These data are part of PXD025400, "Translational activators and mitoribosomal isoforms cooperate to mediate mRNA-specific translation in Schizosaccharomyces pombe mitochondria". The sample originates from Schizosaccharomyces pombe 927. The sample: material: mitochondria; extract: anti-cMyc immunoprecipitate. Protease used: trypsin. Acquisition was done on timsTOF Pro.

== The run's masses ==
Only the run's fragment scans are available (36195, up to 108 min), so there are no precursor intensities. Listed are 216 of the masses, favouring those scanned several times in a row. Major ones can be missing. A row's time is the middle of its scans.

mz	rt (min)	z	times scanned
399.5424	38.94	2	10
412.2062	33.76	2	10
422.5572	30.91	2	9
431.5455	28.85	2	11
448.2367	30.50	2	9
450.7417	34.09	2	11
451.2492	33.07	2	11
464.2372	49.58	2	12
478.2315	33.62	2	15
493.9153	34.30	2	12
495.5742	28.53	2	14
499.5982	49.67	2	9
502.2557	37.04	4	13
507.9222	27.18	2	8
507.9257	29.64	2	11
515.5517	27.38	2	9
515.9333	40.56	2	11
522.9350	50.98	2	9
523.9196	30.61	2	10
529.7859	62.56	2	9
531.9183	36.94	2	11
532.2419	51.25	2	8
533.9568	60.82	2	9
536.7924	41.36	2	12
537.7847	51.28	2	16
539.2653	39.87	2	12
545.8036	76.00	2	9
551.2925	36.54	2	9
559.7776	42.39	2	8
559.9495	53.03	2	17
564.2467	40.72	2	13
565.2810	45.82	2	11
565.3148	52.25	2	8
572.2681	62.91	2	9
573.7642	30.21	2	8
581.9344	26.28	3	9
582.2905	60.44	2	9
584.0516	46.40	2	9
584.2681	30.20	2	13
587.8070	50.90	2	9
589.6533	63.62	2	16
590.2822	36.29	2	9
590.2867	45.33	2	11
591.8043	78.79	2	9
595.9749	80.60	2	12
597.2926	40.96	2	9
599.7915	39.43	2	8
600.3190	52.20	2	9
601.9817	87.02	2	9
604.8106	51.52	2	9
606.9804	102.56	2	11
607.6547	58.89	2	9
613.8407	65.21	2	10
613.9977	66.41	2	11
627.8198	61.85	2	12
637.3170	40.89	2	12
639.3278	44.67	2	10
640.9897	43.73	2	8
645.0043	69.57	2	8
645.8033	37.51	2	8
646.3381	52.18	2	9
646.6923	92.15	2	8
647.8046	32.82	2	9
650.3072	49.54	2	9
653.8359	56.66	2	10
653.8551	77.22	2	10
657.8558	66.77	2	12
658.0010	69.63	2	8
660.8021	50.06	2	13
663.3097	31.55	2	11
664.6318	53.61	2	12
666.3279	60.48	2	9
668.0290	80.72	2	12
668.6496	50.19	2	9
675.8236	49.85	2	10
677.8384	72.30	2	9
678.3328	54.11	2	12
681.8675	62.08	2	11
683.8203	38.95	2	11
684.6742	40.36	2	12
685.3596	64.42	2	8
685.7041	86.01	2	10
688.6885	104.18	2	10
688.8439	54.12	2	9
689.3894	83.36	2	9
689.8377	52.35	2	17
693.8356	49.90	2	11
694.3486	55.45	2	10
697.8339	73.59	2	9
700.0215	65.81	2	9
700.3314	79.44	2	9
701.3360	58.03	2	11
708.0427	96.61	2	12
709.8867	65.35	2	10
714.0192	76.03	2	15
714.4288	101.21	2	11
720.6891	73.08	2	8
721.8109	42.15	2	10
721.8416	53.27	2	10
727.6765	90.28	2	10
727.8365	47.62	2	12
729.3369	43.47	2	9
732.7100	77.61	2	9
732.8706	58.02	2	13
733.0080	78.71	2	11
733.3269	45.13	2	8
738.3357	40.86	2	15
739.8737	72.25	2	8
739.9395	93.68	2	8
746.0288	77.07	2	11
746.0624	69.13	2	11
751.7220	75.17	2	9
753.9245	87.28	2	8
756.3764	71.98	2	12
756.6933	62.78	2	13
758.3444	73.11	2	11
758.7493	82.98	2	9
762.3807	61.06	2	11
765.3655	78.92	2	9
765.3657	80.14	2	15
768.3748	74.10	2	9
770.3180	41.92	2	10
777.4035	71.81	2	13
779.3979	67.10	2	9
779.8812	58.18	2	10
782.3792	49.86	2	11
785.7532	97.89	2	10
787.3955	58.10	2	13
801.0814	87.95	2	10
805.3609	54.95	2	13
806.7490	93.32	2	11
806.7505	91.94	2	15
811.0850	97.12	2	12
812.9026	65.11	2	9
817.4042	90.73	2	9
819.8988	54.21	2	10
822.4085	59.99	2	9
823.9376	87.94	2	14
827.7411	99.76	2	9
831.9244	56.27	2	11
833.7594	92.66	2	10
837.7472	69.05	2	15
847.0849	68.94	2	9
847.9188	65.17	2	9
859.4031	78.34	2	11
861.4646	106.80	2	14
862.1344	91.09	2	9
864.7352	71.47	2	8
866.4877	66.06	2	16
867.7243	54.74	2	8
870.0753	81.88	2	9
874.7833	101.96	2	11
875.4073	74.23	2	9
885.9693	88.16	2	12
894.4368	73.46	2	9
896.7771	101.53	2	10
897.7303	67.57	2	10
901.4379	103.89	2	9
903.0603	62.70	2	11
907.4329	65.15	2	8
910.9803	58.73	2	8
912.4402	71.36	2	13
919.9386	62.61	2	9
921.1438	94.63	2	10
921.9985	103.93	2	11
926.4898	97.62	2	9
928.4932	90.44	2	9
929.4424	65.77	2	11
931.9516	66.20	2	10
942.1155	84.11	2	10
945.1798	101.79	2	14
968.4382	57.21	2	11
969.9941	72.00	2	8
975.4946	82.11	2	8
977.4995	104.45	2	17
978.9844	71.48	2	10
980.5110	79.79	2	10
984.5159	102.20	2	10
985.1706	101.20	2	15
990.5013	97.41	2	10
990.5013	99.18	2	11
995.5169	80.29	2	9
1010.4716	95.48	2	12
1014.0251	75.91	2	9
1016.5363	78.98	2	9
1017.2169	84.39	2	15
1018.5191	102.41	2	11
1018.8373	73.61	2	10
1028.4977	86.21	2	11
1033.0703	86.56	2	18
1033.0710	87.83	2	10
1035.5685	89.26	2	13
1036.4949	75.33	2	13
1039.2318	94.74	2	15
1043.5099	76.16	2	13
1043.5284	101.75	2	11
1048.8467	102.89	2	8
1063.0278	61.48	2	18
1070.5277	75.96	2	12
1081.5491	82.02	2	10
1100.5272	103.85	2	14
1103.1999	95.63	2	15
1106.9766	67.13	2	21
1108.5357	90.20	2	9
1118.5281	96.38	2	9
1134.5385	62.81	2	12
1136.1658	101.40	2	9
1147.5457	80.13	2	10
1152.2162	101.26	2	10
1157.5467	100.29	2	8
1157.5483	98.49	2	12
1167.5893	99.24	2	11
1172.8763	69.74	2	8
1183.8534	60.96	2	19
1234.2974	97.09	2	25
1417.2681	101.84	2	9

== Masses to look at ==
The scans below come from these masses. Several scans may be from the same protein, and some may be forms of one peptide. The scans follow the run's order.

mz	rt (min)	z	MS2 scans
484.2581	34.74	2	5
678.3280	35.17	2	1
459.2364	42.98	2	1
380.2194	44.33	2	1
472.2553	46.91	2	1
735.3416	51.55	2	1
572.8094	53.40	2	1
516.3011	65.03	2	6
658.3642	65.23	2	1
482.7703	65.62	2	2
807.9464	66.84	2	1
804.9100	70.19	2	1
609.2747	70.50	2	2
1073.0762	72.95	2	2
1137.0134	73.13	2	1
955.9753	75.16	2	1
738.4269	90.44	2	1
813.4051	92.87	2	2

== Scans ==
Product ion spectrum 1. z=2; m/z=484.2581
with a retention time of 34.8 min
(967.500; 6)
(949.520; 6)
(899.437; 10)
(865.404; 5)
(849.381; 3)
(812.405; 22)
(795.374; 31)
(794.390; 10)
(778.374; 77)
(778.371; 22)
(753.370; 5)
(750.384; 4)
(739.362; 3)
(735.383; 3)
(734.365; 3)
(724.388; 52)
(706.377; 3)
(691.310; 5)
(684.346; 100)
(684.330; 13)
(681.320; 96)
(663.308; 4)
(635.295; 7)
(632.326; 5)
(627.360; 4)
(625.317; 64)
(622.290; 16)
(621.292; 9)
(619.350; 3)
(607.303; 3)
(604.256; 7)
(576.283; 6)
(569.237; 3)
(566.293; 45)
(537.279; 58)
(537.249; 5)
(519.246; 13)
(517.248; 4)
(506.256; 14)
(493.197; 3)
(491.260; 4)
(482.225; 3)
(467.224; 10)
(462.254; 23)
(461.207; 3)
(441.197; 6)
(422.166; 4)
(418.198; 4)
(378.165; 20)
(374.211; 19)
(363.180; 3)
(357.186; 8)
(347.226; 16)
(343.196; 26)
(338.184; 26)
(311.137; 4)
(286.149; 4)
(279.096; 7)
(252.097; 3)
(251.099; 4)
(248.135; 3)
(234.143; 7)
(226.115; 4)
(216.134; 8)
Peaks accounted for:
y2 +SK	234.143
y3 +I	347.226
y4 +D	462.254
y5 +Y	625.317
y6 +V	724.388
b3 +DKV	343.196
b4 +Y	506.256
b5 +D	621.292
b6 +I	734.365
y5-H2O	607.303
y6-H2O	706.377
b2-H2O	226.115
b5-NH3	604.256
a2	216.134
precursor	967.500
internal-VYD	378.165
Best hit: DKVYDISK [confident]

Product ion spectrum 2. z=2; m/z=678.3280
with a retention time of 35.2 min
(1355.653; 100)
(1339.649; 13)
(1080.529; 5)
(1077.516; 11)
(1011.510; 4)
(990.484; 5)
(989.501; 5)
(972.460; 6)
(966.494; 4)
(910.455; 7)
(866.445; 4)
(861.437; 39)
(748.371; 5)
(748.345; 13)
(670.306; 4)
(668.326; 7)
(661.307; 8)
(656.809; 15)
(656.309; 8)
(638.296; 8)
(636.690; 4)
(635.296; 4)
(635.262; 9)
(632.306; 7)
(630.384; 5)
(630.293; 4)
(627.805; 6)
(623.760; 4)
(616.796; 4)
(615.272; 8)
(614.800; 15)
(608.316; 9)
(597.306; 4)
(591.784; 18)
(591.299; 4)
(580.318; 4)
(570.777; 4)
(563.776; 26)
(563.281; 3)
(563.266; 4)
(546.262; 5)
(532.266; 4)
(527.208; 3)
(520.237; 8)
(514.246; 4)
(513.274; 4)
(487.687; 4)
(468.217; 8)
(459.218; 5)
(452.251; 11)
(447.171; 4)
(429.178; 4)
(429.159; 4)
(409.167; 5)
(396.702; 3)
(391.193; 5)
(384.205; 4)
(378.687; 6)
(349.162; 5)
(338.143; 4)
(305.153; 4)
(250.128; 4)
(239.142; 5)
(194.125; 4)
Peaks accounted for:
y3 +SER	391.193
y4 +E	520.237
y5 +D	635.262
y6 +L	748.345
y7 +L	861.437
y8 +Q	989.501
y9²⁺ +H	563.776
b6	608.316
y8-NH3	972.460
b4-H2O	349.162
b6-NH3	591.299
a6	580.318
precursor	1355.653
Best hit: GATHQLLDESER [confident]

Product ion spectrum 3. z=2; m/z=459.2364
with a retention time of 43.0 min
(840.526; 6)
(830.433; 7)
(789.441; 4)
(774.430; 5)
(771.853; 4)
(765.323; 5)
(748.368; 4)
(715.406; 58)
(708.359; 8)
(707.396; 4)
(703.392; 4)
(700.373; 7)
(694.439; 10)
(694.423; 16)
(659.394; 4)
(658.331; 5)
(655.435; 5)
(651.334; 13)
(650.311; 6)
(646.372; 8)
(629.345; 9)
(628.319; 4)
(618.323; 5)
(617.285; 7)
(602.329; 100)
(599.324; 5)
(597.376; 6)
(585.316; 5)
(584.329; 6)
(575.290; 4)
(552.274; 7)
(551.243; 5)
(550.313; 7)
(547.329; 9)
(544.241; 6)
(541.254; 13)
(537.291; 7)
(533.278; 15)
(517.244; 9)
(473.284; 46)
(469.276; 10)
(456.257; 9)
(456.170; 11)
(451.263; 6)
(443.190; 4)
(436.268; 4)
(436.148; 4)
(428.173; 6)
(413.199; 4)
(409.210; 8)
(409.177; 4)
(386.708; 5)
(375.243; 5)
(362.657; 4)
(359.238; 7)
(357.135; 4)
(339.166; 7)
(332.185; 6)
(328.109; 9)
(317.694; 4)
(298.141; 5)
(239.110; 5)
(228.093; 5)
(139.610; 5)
Peaks accounted for:
y3 +IAR	359.238
y4 +N	473.284
y5 +E	602.329
y6 +L	715.406
y7 +D	830.433
y4-NH3	456.257
b3-H2O	298.141
Best hit: SDLENIAR [confident]

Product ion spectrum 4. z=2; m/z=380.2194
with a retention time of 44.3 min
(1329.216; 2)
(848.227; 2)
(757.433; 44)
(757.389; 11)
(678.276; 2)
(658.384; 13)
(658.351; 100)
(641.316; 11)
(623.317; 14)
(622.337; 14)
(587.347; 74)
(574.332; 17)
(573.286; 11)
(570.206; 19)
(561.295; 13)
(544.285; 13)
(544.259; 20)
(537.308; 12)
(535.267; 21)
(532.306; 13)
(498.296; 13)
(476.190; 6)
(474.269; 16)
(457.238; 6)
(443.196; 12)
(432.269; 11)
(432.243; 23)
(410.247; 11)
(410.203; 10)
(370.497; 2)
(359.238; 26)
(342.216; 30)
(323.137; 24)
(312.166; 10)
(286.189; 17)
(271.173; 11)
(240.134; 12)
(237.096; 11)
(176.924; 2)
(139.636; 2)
Peaks accounted for:
y3 +ALR	359.238
y4 +D	474.269
y5 +I	587.347
y6 +A	658.384
y2-NH3	271.173
y3-NH3	342.216
y4-NH3	457.238
Best hit: TAIDALR [fairly confident]

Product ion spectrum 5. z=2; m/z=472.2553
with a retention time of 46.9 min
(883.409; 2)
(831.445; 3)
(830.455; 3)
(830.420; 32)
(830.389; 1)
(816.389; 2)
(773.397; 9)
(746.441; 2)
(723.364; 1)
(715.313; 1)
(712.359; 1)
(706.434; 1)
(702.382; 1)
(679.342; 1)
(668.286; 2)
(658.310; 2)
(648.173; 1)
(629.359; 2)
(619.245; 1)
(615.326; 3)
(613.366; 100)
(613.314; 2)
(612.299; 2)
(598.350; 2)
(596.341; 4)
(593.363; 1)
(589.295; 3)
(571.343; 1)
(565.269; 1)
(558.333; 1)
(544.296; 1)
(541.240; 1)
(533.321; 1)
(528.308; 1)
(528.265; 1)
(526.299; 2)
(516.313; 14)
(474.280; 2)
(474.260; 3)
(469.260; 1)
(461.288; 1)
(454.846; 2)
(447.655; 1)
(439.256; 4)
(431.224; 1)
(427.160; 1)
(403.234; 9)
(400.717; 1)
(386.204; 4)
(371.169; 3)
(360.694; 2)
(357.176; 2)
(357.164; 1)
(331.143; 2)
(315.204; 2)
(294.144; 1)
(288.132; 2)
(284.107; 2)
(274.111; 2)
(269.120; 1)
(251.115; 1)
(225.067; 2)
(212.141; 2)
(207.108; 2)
Peaks accounted for:
y3 +VER	403.234
y4 +L	516.313
y5 +P	613.366
y6 +C[+57.0215]	773.397
y7 +G	830.420
b3 +LGC[+57.0215]	331.143
y3-NH3	386.204
y5-NH3	596.341
internal-PLVE	439.256
Best hit: LGC[+57.0215]PLVER [confident]

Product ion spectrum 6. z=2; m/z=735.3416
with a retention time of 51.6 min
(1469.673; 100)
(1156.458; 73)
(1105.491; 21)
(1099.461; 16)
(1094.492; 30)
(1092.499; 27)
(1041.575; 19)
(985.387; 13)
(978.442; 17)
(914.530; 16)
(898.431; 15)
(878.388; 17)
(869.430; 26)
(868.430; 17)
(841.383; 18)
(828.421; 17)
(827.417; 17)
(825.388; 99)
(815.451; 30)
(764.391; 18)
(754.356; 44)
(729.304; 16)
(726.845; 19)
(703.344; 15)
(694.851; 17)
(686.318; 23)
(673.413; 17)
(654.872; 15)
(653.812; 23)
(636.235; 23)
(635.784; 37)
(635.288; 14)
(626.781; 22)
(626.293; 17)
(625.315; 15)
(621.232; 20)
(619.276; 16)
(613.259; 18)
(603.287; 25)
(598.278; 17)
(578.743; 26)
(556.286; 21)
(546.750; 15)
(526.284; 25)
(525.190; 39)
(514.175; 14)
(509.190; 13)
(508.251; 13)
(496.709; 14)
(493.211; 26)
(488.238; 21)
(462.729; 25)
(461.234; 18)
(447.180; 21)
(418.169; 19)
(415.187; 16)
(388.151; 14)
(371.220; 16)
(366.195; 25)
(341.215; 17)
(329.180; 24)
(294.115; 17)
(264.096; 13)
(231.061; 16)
Peaks accounted for:
y5	625.315
y6 +E	754.356
y7 +A	825.388
y8²⁺ +C[+57.0215]	493.211
y10 +GG	1099.461
y11 +G	1156.458
y11²⁺	578.743
y12²⁺ +L	635.288
b11	1105.491
y9-CH4SO	978.442
y12-CH4SO²⁺	603.287
y12-NH3²⁺	626.781
precursor-CH4SO²⁺	703.344
Best hit: VTLGGGC[+57.0215]AEM[+15.9949]LM[+15.9949]AK [confident]

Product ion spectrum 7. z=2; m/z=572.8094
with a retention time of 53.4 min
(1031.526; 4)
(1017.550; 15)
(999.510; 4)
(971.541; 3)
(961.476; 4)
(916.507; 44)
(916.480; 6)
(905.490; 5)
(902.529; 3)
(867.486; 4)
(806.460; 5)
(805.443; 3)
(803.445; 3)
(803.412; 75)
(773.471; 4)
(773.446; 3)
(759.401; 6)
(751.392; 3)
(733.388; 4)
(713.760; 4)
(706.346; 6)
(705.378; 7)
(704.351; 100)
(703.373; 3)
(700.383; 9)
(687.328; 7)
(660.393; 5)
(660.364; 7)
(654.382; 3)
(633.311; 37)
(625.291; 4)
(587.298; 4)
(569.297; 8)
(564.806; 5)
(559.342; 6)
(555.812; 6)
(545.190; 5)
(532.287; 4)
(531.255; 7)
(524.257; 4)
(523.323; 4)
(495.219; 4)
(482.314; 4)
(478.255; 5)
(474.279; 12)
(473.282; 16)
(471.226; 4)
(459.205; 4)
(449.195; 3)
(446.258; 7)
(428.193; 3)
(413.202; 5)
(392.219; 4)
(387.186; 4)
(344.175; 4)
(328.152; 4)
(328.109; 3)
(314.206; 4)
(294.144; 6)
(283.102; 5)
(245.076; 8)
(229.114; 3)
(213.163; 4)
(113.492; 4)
Peaks accounted for:
y5	473.282
y6 +C[+57.0215]	633.311
y7 +A	704.351
y8 +V	803.412
y9 +I	916.507
b2 +EV	229.114
y7-NH3	687.328
a3	314.206
Best hit: EVIVAC[+57.0215]GAGIR [confident]

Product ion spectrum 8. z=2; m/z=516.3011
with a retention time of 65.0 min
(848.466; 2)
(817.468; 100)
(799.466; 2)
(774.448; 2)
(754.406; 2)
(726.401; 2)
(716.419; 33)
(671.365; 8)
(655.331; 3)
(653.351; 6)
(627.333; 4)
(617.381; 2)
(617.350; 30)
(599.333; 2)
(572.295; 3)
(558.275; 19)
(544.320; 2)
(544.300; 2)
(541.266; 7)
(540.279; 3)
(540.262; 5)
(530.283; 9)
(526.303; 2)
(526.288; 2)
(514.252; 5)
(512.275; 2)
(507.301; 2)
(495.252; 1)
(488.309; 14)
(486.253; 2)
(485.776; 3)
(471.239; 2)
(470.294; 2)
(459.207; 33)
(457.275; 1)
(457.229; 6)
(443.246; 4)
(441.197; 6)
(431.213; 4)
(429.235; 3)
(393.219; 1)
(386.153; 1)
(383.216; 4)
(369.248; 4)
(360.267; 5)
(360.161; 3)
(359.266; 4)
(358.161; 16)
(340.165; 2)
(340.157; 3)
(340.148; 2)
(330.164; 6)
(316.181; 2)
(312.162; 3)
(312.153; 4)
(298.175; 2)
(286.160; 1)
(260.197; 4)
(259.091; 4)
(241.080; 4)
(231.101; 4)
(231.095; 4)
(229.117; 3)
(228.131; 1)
Peaks accounted for:
y2 +LK	260.197
y3 +V	359.266
y4 +E	488.309
y5 +E	617.350
y6 +V	716.419
y7 +T	817.468
b5	544.300
y4-H2O	470.294
y5-H2O	599.333
y7-H2O	799.466
b3-H2O	298.175
b5-H2O	526.288
b6-H2O	655.331
b7-H2O	754.406
precursor-H2O²⁺	507.301
internal-VE	229.117
internal-EE-H2O	241.080
internal-EE	259.091
internal-TVE	330.164
internal-VEE-H2O	340.148
internal-VEE	358.161
internal-VEEV	457.229
internal-TVEE	459.207
Best hit: TITVEEVLK [confident]

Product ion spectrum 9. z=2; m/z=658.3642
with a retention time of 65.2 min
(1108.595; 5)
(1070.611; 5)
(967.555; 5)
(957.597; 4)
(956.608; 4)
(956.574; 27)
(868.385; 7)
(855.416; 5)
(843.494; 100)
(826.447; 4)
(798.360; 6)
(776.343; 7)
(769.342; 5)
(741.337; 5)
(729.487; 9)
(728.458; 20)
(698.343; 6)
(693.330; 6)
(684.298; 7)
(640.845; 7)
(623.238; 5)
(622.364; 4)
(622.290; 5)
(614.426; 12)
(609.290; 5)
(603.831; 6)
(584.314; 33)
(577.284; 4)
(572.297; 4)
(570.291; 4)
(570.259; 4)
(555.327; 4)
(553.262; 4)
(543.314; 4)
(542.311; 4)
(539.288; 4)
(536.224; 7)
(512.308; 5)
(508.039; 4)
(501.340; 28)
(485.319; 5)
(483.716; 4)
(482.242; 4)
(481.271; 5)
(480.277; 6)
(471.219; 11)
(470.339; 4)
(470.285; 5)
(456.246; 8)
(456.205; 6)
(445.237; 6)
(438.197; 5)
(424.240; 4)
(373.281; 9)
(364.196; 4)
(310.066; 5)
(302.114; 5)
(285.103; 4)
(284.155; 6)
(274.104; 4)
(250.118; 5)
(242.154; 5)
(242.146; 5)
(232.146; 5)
Peaks accounted for:
y3 +IIK	373.281
y4 +Q	501.340
y5 +I	614.426
y6 +N	728.458
y7 +D	843.494
y8 +L	956.574
y9 +N	1070.611
y8-NH3²⁺	470.285
b5-NH3	456.205
b6-H2O	570.259
b7-H2O	684.298
b8-NH3	798.360
internal-LDNI	456.246
internal-DNIQ	471.219
Best hit: GSTNLDNIQIIK [confident]

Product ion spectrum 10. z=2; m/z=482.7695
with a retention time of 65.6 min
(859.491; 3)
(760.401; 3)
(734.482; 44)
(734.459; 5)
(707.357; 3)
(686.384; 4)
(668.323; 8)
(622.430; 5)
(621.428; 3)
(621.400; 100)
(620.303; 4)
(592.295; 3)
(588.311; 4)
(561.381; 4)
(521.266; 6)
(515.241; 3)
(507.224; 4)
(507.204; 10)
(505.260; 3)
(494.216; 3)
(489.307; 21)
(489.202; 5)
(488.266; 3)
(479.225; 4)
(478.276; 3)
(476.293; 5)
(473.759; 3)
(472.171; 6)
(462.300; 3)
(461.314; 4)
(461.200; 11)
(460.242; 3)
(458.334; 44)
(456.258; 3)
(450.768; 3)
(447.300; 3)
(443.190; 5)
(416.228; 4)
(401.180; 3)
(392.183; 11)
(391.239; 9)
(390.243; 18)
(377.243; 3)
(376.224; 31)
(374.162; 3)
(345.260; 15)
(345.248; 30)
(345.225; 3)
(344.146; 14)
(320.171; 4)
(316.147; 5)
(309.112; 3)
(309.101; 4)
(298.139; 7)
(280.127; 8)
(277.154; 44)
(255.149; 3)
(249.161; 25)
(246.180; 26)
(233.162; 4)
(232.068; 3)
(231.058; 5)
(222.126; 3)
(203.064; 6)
Peaks accounted for:
y2 +VK	246.180
y3 +V	345.248
y4 +I	458.334
y5 +Y	621.400
y6 +L	734.482
b2 +DD	231.058
b3 +L	344.146
b4 +Y	507.204
b5 +I	620.303
b4-H2O	489.202
a2	203.064
a3	316.147
a5	592.295
precursor-H2O²⁺	473.759
internal-LY-CO	249.161
internal-LY	277.154
internal-YIV	376.224
internal-DLY	392.183
internal-LYIV	489.307
Best hit: DDLYIVVK [confident]

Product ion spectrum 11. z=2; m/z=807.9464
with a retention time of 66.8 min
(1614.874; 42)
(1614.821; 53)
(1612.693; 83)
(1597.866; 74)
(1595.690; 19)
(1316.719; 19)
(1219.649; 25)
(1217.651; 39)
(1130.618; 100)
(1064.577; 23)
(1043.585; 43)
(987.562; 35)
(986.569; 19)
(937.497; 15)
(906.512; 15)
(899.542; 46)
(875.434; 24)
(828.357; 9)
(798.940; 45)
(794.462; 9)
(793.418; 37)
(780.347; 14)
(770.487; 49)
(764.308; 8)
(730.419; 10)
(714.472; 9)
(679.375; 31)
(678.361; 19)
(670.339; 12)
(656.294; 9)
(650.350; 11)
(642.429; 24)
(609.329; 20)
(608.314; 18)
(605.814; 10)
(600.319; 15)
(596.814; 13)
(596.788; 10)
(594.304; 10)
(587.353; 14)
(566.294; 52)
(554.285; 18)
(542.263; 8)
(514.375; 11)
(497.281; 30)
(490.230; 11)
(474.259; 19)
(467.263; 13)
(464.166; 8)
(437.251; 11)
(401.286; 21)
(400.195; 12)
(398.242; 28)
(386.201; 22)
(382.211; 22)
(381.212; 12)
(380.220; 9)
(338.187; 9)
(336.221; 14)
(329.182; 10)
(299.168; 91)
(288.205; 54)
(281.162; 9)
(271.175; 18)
Peaks accounted for:
y2 +LR	288.205
y3 +L	401.286
y4 +L	514.375
y5 +Q	642.429
y7 +GA	770.487
y8 +E	899.542
y9 +S	986.569
y10 +G	1043.585
y11 +S	1130.618
y12 +S	1217.651
y12²⁺	609.329
y13 +V	1316.719
b3 +QAV	299.168
b4 +V	398.242
y12-H2O²⁺	600.319
y13-NH3²⁺	650.350
b3-H2O	281.162
b4-NH3	381.212
b5-H2O	467.263
b6-H2O	554.285
b9-NH3	828.357
a3	271.175
precursor-H2O²⁺	798.940
precursor	1614.874
Best hit: QAVVSSGSEGAQLLLR [confident]

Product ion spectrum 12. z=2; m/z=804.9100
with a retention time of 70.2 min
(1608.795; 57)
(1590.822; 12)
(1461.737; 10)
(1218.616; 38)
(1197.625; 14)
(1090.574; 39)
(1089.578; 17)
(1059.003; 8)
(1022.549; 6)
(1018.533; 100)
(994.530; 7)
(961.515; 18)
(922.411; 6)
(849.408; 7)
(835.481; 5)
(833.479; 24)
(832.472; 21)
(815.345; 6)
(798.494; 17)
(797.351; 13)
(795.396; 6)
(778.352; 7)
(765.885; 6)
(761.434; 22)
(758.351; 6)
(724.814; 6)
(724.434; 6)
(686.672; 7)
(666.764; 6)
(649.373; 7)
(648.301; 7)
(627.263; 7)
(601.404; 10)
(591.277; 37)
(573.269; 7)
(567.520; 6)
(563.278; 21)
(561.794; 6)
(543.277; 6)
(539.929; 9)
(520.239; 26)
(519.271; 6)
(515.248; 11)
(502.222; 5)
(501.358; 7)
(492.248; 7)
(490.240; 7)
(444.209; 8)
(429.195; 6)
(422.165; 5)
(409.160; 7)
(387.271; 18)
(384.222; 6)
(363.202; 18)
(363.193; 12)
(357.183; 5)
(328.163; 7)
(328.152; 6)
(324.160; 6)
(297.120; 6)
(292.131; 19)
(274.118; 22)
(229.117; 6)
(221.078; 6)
Peaks accounted for:
y3 +VLR	387.271
y5 +TI	601.404
y6 +C[+57.0215]	761.434
y7 +A	832.472
y8 +E	961.515
y9 +G	1018.533
y10 +A	1089.578
y11 +E	1218.616
y14 +SGV	1461.737
b3 +FSG	292.131
b5 +VE	520.239
b6 +A	591.277
b7 +G	648.301
b3-H2O	274.118
b6-H2O	573.269
a5	492.248
internal-VE	229.117
Best hit: FSGVEAGEAC[+57.0215]TIVLR [confident]

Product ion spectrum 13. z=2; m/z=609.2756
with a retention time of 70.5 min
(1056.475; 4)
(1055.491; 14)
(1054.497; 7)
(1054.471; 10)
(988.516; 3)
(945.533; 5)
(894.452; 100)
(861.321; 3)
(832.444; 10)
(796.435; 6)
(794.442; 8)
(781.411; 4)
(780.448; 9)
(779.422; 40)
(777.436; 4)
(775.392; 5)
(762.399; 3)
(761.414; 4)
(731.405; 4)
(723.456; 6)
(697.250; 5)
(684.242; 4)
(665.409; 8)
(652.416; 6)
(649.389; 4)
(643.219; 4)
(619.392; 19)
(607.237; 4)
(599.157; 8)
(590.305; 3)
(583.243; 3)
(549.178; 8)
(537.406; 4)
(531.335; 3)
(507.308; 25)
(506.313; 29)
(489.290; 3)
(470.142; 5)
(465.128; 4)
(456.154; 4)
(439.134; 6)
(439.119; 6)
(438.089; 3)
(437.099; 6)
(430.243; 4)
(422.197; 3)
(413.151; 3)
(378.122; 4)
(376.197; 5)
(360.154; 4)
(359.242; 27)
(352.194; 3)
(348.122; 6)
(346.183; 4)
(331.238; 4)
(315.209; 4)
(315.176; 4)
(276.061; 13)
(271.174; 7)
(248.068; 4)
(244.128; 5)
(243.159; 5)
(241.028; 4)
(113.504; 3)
Peaks accounted for:
y3 +AIR	359.242
y4 +F	506.313
y5 +L	619.392
y6 +C[+57.0215]	779.422
y7 +D	894.452
y8 +C[+57.0215]	1054.471
b3 +YC[+57.0215]D	439.134
b4 +C[+57.0215]	599.157
y2-NH3	271.174
y4-NH3	489.290
y6-NH3	762.399
internal-C[+57.0215]DC[+57.0215]L	549.178
Best hit: YC[+57.0215]DC[+57.0215]LFAIR [confident]

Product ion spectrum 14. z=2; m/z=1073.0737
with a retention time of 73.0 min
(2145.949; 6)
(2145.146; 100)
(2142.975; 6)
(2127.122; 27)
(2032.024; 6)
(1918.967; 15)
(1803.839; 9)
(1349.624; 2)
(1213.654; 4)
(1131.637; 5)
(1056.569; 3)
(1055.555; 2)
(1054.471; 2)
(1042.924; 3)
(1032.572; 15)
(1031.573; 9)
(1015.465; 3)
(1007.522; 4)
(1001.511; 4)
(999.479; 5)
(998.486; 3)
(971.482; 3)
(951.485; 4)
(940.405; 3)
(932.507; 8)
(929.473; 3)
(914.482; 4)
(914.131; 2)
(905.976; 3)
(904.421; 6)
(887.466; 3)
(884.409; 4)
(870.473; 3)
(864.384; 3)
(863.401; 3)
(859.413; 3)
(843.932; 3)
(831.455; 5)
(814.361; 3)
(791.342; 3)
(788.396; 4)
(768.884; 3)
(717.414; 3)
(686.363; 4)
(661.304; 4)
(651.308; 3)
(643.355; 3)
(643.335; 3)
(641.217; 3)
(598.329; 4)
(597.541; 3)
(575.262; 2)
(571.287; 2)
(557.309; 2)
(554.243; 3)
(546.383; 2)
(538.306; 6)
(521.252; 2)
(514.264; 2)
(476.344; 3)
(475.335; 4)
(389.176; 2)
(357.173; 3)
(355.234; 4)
Peaks accounted for:
y7	717.414
y8 +N	831.455
y9 +T	932.507
y10 +V	1031.573
y19	1918.967
b3 +ILQ	355.234
b6 +SNS	643.335
b12	1213.654
y9-H2O	914.482
y11-NH3²⁺	557.309
y17-NH3²⁺	843.932
y19-NH3²⁺	951.485
y20-H2O²⁺	1007.522
b5-H2O	538.306
b9-H2O	884.409
b10-NH3	998.486
precursor	2145.146
Best hit: ILQSNSSGDIVVTNDGATILK [fairly confident]

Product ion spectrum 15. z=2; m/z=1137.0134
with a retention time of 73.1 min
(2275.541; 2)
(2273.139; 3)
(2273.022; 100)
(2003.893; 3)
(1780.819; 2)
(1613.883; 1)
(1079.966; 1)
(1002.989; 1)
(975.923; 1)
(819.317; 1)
Peaks accounted for:
b8	819.317
precursor	2273.022
Best hit: DASGPFEDVGHSEDAQELLEK [tentative]

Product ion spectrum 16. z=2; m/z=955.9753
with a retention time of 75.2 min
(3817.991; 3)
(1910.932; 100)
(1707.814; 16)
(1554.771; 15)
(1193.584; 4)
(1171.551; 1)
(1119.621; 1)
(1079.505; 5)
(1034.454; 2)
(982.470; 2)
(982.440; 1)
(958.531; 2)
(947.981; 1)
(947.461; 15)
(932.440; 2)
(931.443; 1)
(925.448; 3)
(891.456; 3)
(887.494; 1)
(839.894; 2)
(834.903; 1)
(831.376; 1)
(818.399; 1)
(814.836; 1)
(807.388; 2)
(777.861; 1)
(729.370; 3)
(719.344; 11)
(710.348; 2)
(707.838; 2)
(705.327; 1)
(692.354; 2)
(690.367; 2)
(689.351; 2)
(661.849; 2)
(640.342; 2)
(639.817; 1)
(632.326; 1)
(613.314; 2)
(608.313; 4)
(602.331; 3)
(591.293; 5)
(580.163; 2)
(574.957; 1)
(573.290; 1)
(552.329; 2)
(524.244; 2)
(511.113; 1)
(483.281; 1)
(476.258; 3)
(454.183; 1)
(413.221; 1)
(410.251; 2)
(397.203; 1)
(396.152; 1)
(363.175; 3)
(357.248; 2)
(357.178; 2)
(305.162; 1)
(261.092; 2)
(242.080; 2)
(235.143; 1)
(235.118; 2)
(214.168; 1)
Peaks accounted for:
y5	602.331
y6 +S	689.351
y7 +E	818.399
y8 +N	932.440
y9 +F	1079.505
y12²⁺ +HQI	729.370
y13 +P	1554.771
y14²⁺ +N	834.903
y15²⁺ +L	891.456
b3 +[+42.0106]-SLN	357.178
b5 +PH	591.293
b6 +Q	719.344
precursor-NH3²⁺	947.461
precursor	1910.932
internal-PHQ	363.175
internal-PHQI	476.258
Best hit: [+42.0106]-SLNPHQIFNESGIQER [confident]

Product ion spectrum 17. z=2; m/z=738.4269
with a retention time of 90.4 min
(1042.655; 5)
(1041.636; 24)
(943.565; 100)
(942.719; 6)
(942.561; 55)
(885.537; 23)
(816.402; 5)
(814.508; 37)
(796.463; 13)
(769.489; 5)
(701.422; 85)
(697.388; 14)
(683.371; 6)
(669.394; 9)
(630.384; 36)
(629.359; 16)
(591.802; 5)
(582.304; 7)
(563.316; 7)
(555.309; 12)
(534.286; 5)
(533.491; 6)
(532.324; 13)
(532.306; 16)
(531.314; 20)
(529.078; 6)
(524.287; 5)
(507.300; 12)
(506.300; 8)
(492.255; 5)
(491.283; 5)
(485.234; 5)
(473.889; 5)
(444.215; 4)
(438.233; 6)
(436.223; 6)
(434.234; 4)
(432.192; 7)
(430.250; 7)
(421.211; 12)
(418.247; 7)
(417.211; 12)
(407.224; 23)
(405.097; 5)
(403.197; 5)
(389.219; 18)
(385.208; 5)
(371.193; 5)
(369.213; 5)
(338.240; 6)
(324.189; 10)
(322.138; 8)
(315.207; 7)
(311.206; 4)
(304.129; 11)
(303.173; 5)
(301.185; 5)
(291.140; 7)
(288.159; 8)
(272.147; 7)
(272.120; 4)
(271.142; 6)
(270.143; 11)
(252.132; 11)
Peaks accounted for:
y5	531.314
y6 +V	630.384
y7 +A	701.422
y8 +I	814.508
y9 +A	885.537
y10 +G	942.561
y11 +V	1041.636
b3 +LSS	288.159
b5 +FV	534.286
y13-H2O²⁺	629.359
b3-H2O	270.143
b4-H2O	417.211
a5	506.300
internal-SSF-H2O	304.129
internal-SSF	322.138
internal-VGDL	385.208
internal-SSFV	421.211
Best hit: LSSFVGAIAVGDLVK [confident]

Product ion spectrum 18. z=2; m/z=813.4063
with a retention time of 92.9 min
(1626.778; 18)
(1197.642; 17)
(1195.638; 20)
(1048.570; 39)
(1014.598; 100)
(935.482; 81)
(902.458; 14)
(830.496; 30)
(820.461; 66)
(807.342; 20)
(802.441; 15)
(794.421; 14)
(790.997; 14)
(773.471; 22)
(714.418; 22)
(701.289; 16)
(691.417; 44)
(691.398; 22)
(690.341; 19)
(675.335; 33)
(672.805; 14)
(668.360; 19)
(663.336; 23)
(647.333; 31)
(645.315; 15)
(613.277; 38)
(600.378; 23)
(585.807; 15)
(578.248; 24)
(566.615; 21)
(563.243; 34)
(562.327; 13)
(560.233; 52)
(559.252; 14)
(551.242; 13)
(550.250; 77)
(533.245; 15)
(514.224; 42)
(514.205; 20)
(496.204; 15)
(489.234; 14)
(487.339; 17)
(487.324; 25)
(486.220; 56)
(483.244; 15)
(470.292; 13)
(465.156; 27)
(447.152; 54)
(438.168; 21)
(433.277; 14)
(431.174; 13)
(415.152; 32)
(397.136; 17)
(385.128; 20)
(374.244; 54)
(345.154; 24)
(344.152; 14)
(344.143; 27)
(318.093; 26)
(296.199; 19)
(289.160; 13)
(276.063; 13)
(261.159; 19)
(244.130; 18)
Peaks accounted for:
y2 +NK	261.159
y3 +L	374.244
y4 +I	487.324
y6 +GF	691.417
y7 +E	820.461
y8 +D	935.482
y9 +L	1048.570
y10 +F	1195.638
b3 +LDD	344.143
b4 +S	431.174
b5 +F	578.248
y2-NH3	244.130
y4-NH3	470.292
y7-H2O	802.441
y12-H2O²⁺	690.341
b5-H2O	560.233
a5	550.250
internal-DDS	318.093
Best hit: LDDSFLDEGFILNK [confident]

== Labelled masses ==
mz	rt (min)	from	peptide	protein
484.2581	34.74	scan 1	DKVYDISK	oca8
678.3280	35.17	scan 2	GATHQLLDESER	cct2
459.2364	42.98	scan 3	SDLENIAR	cct2
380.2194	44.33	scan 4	TAIDALR	cct2
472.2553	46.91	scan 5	LGC[+57.0215]PLVER	wtf14
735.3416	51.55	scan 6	VTLGGGC[+57.0215]AEM[+15.9949]LM[+15.9949]AK	cct2
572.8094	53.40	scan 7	EVIVAC[+57.0215]GAGIR	wtf14
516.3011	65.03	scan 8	TITVEEVLK	oca8
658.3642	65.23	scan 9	GSTNLDNIQIIK	cct2
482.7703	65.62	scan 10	DDLYIVVK	oca8
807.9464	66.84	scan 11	QAVVSSGSEGAQLLLR	cct2
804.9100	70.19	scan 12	FSGVEAGEAC[+57.0215]TIVLR	cct2
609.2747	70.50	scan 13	YC[+57.0215]DC[+57.0215]LFAIR	wtf14
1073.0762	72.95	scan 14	ILQSNSSGDIVVTNDGATILK	cct2
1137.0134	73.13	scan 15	DASGPFEDVGHSEDAQELLEK (uncertain)	oca8, if the peptide is right
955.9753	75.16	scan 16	[+42.0106]-SLNPHQIFNESGIQER	cct2
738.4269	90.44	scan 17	LSSFVGAIAVGDLVK	cct2
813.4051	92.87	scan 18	LDDSFLDEGFILNK	cct2

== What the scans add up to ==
- Scans 1, 8 and 10: 3 peptides of Probable cytochrome b5 2 (oca8, Q9USM6). These scans cover residues 5-13 and 18-33 of its 129 residues. Scan 15 may belong here too.
- Scans 2, 3, 4, 6, 9, 11, 12, 14, 16, 17 and 18: 11 peptides of Probable T-complex protein 1 subunit beta (cct2, Q10147). These scans cover residues 2-17, 23-37, 48-68, 132-138, 153-160, 188-199, 205-218, 358-384, 402-415 and 497-512 of its 527 residues.
- Scans 5, 7 and 13: 3 peptides of Wtf element wtf14 (wtf14, O74512). These scans cover residues 130-140, 180-187 and 215-223 of its 229 residues.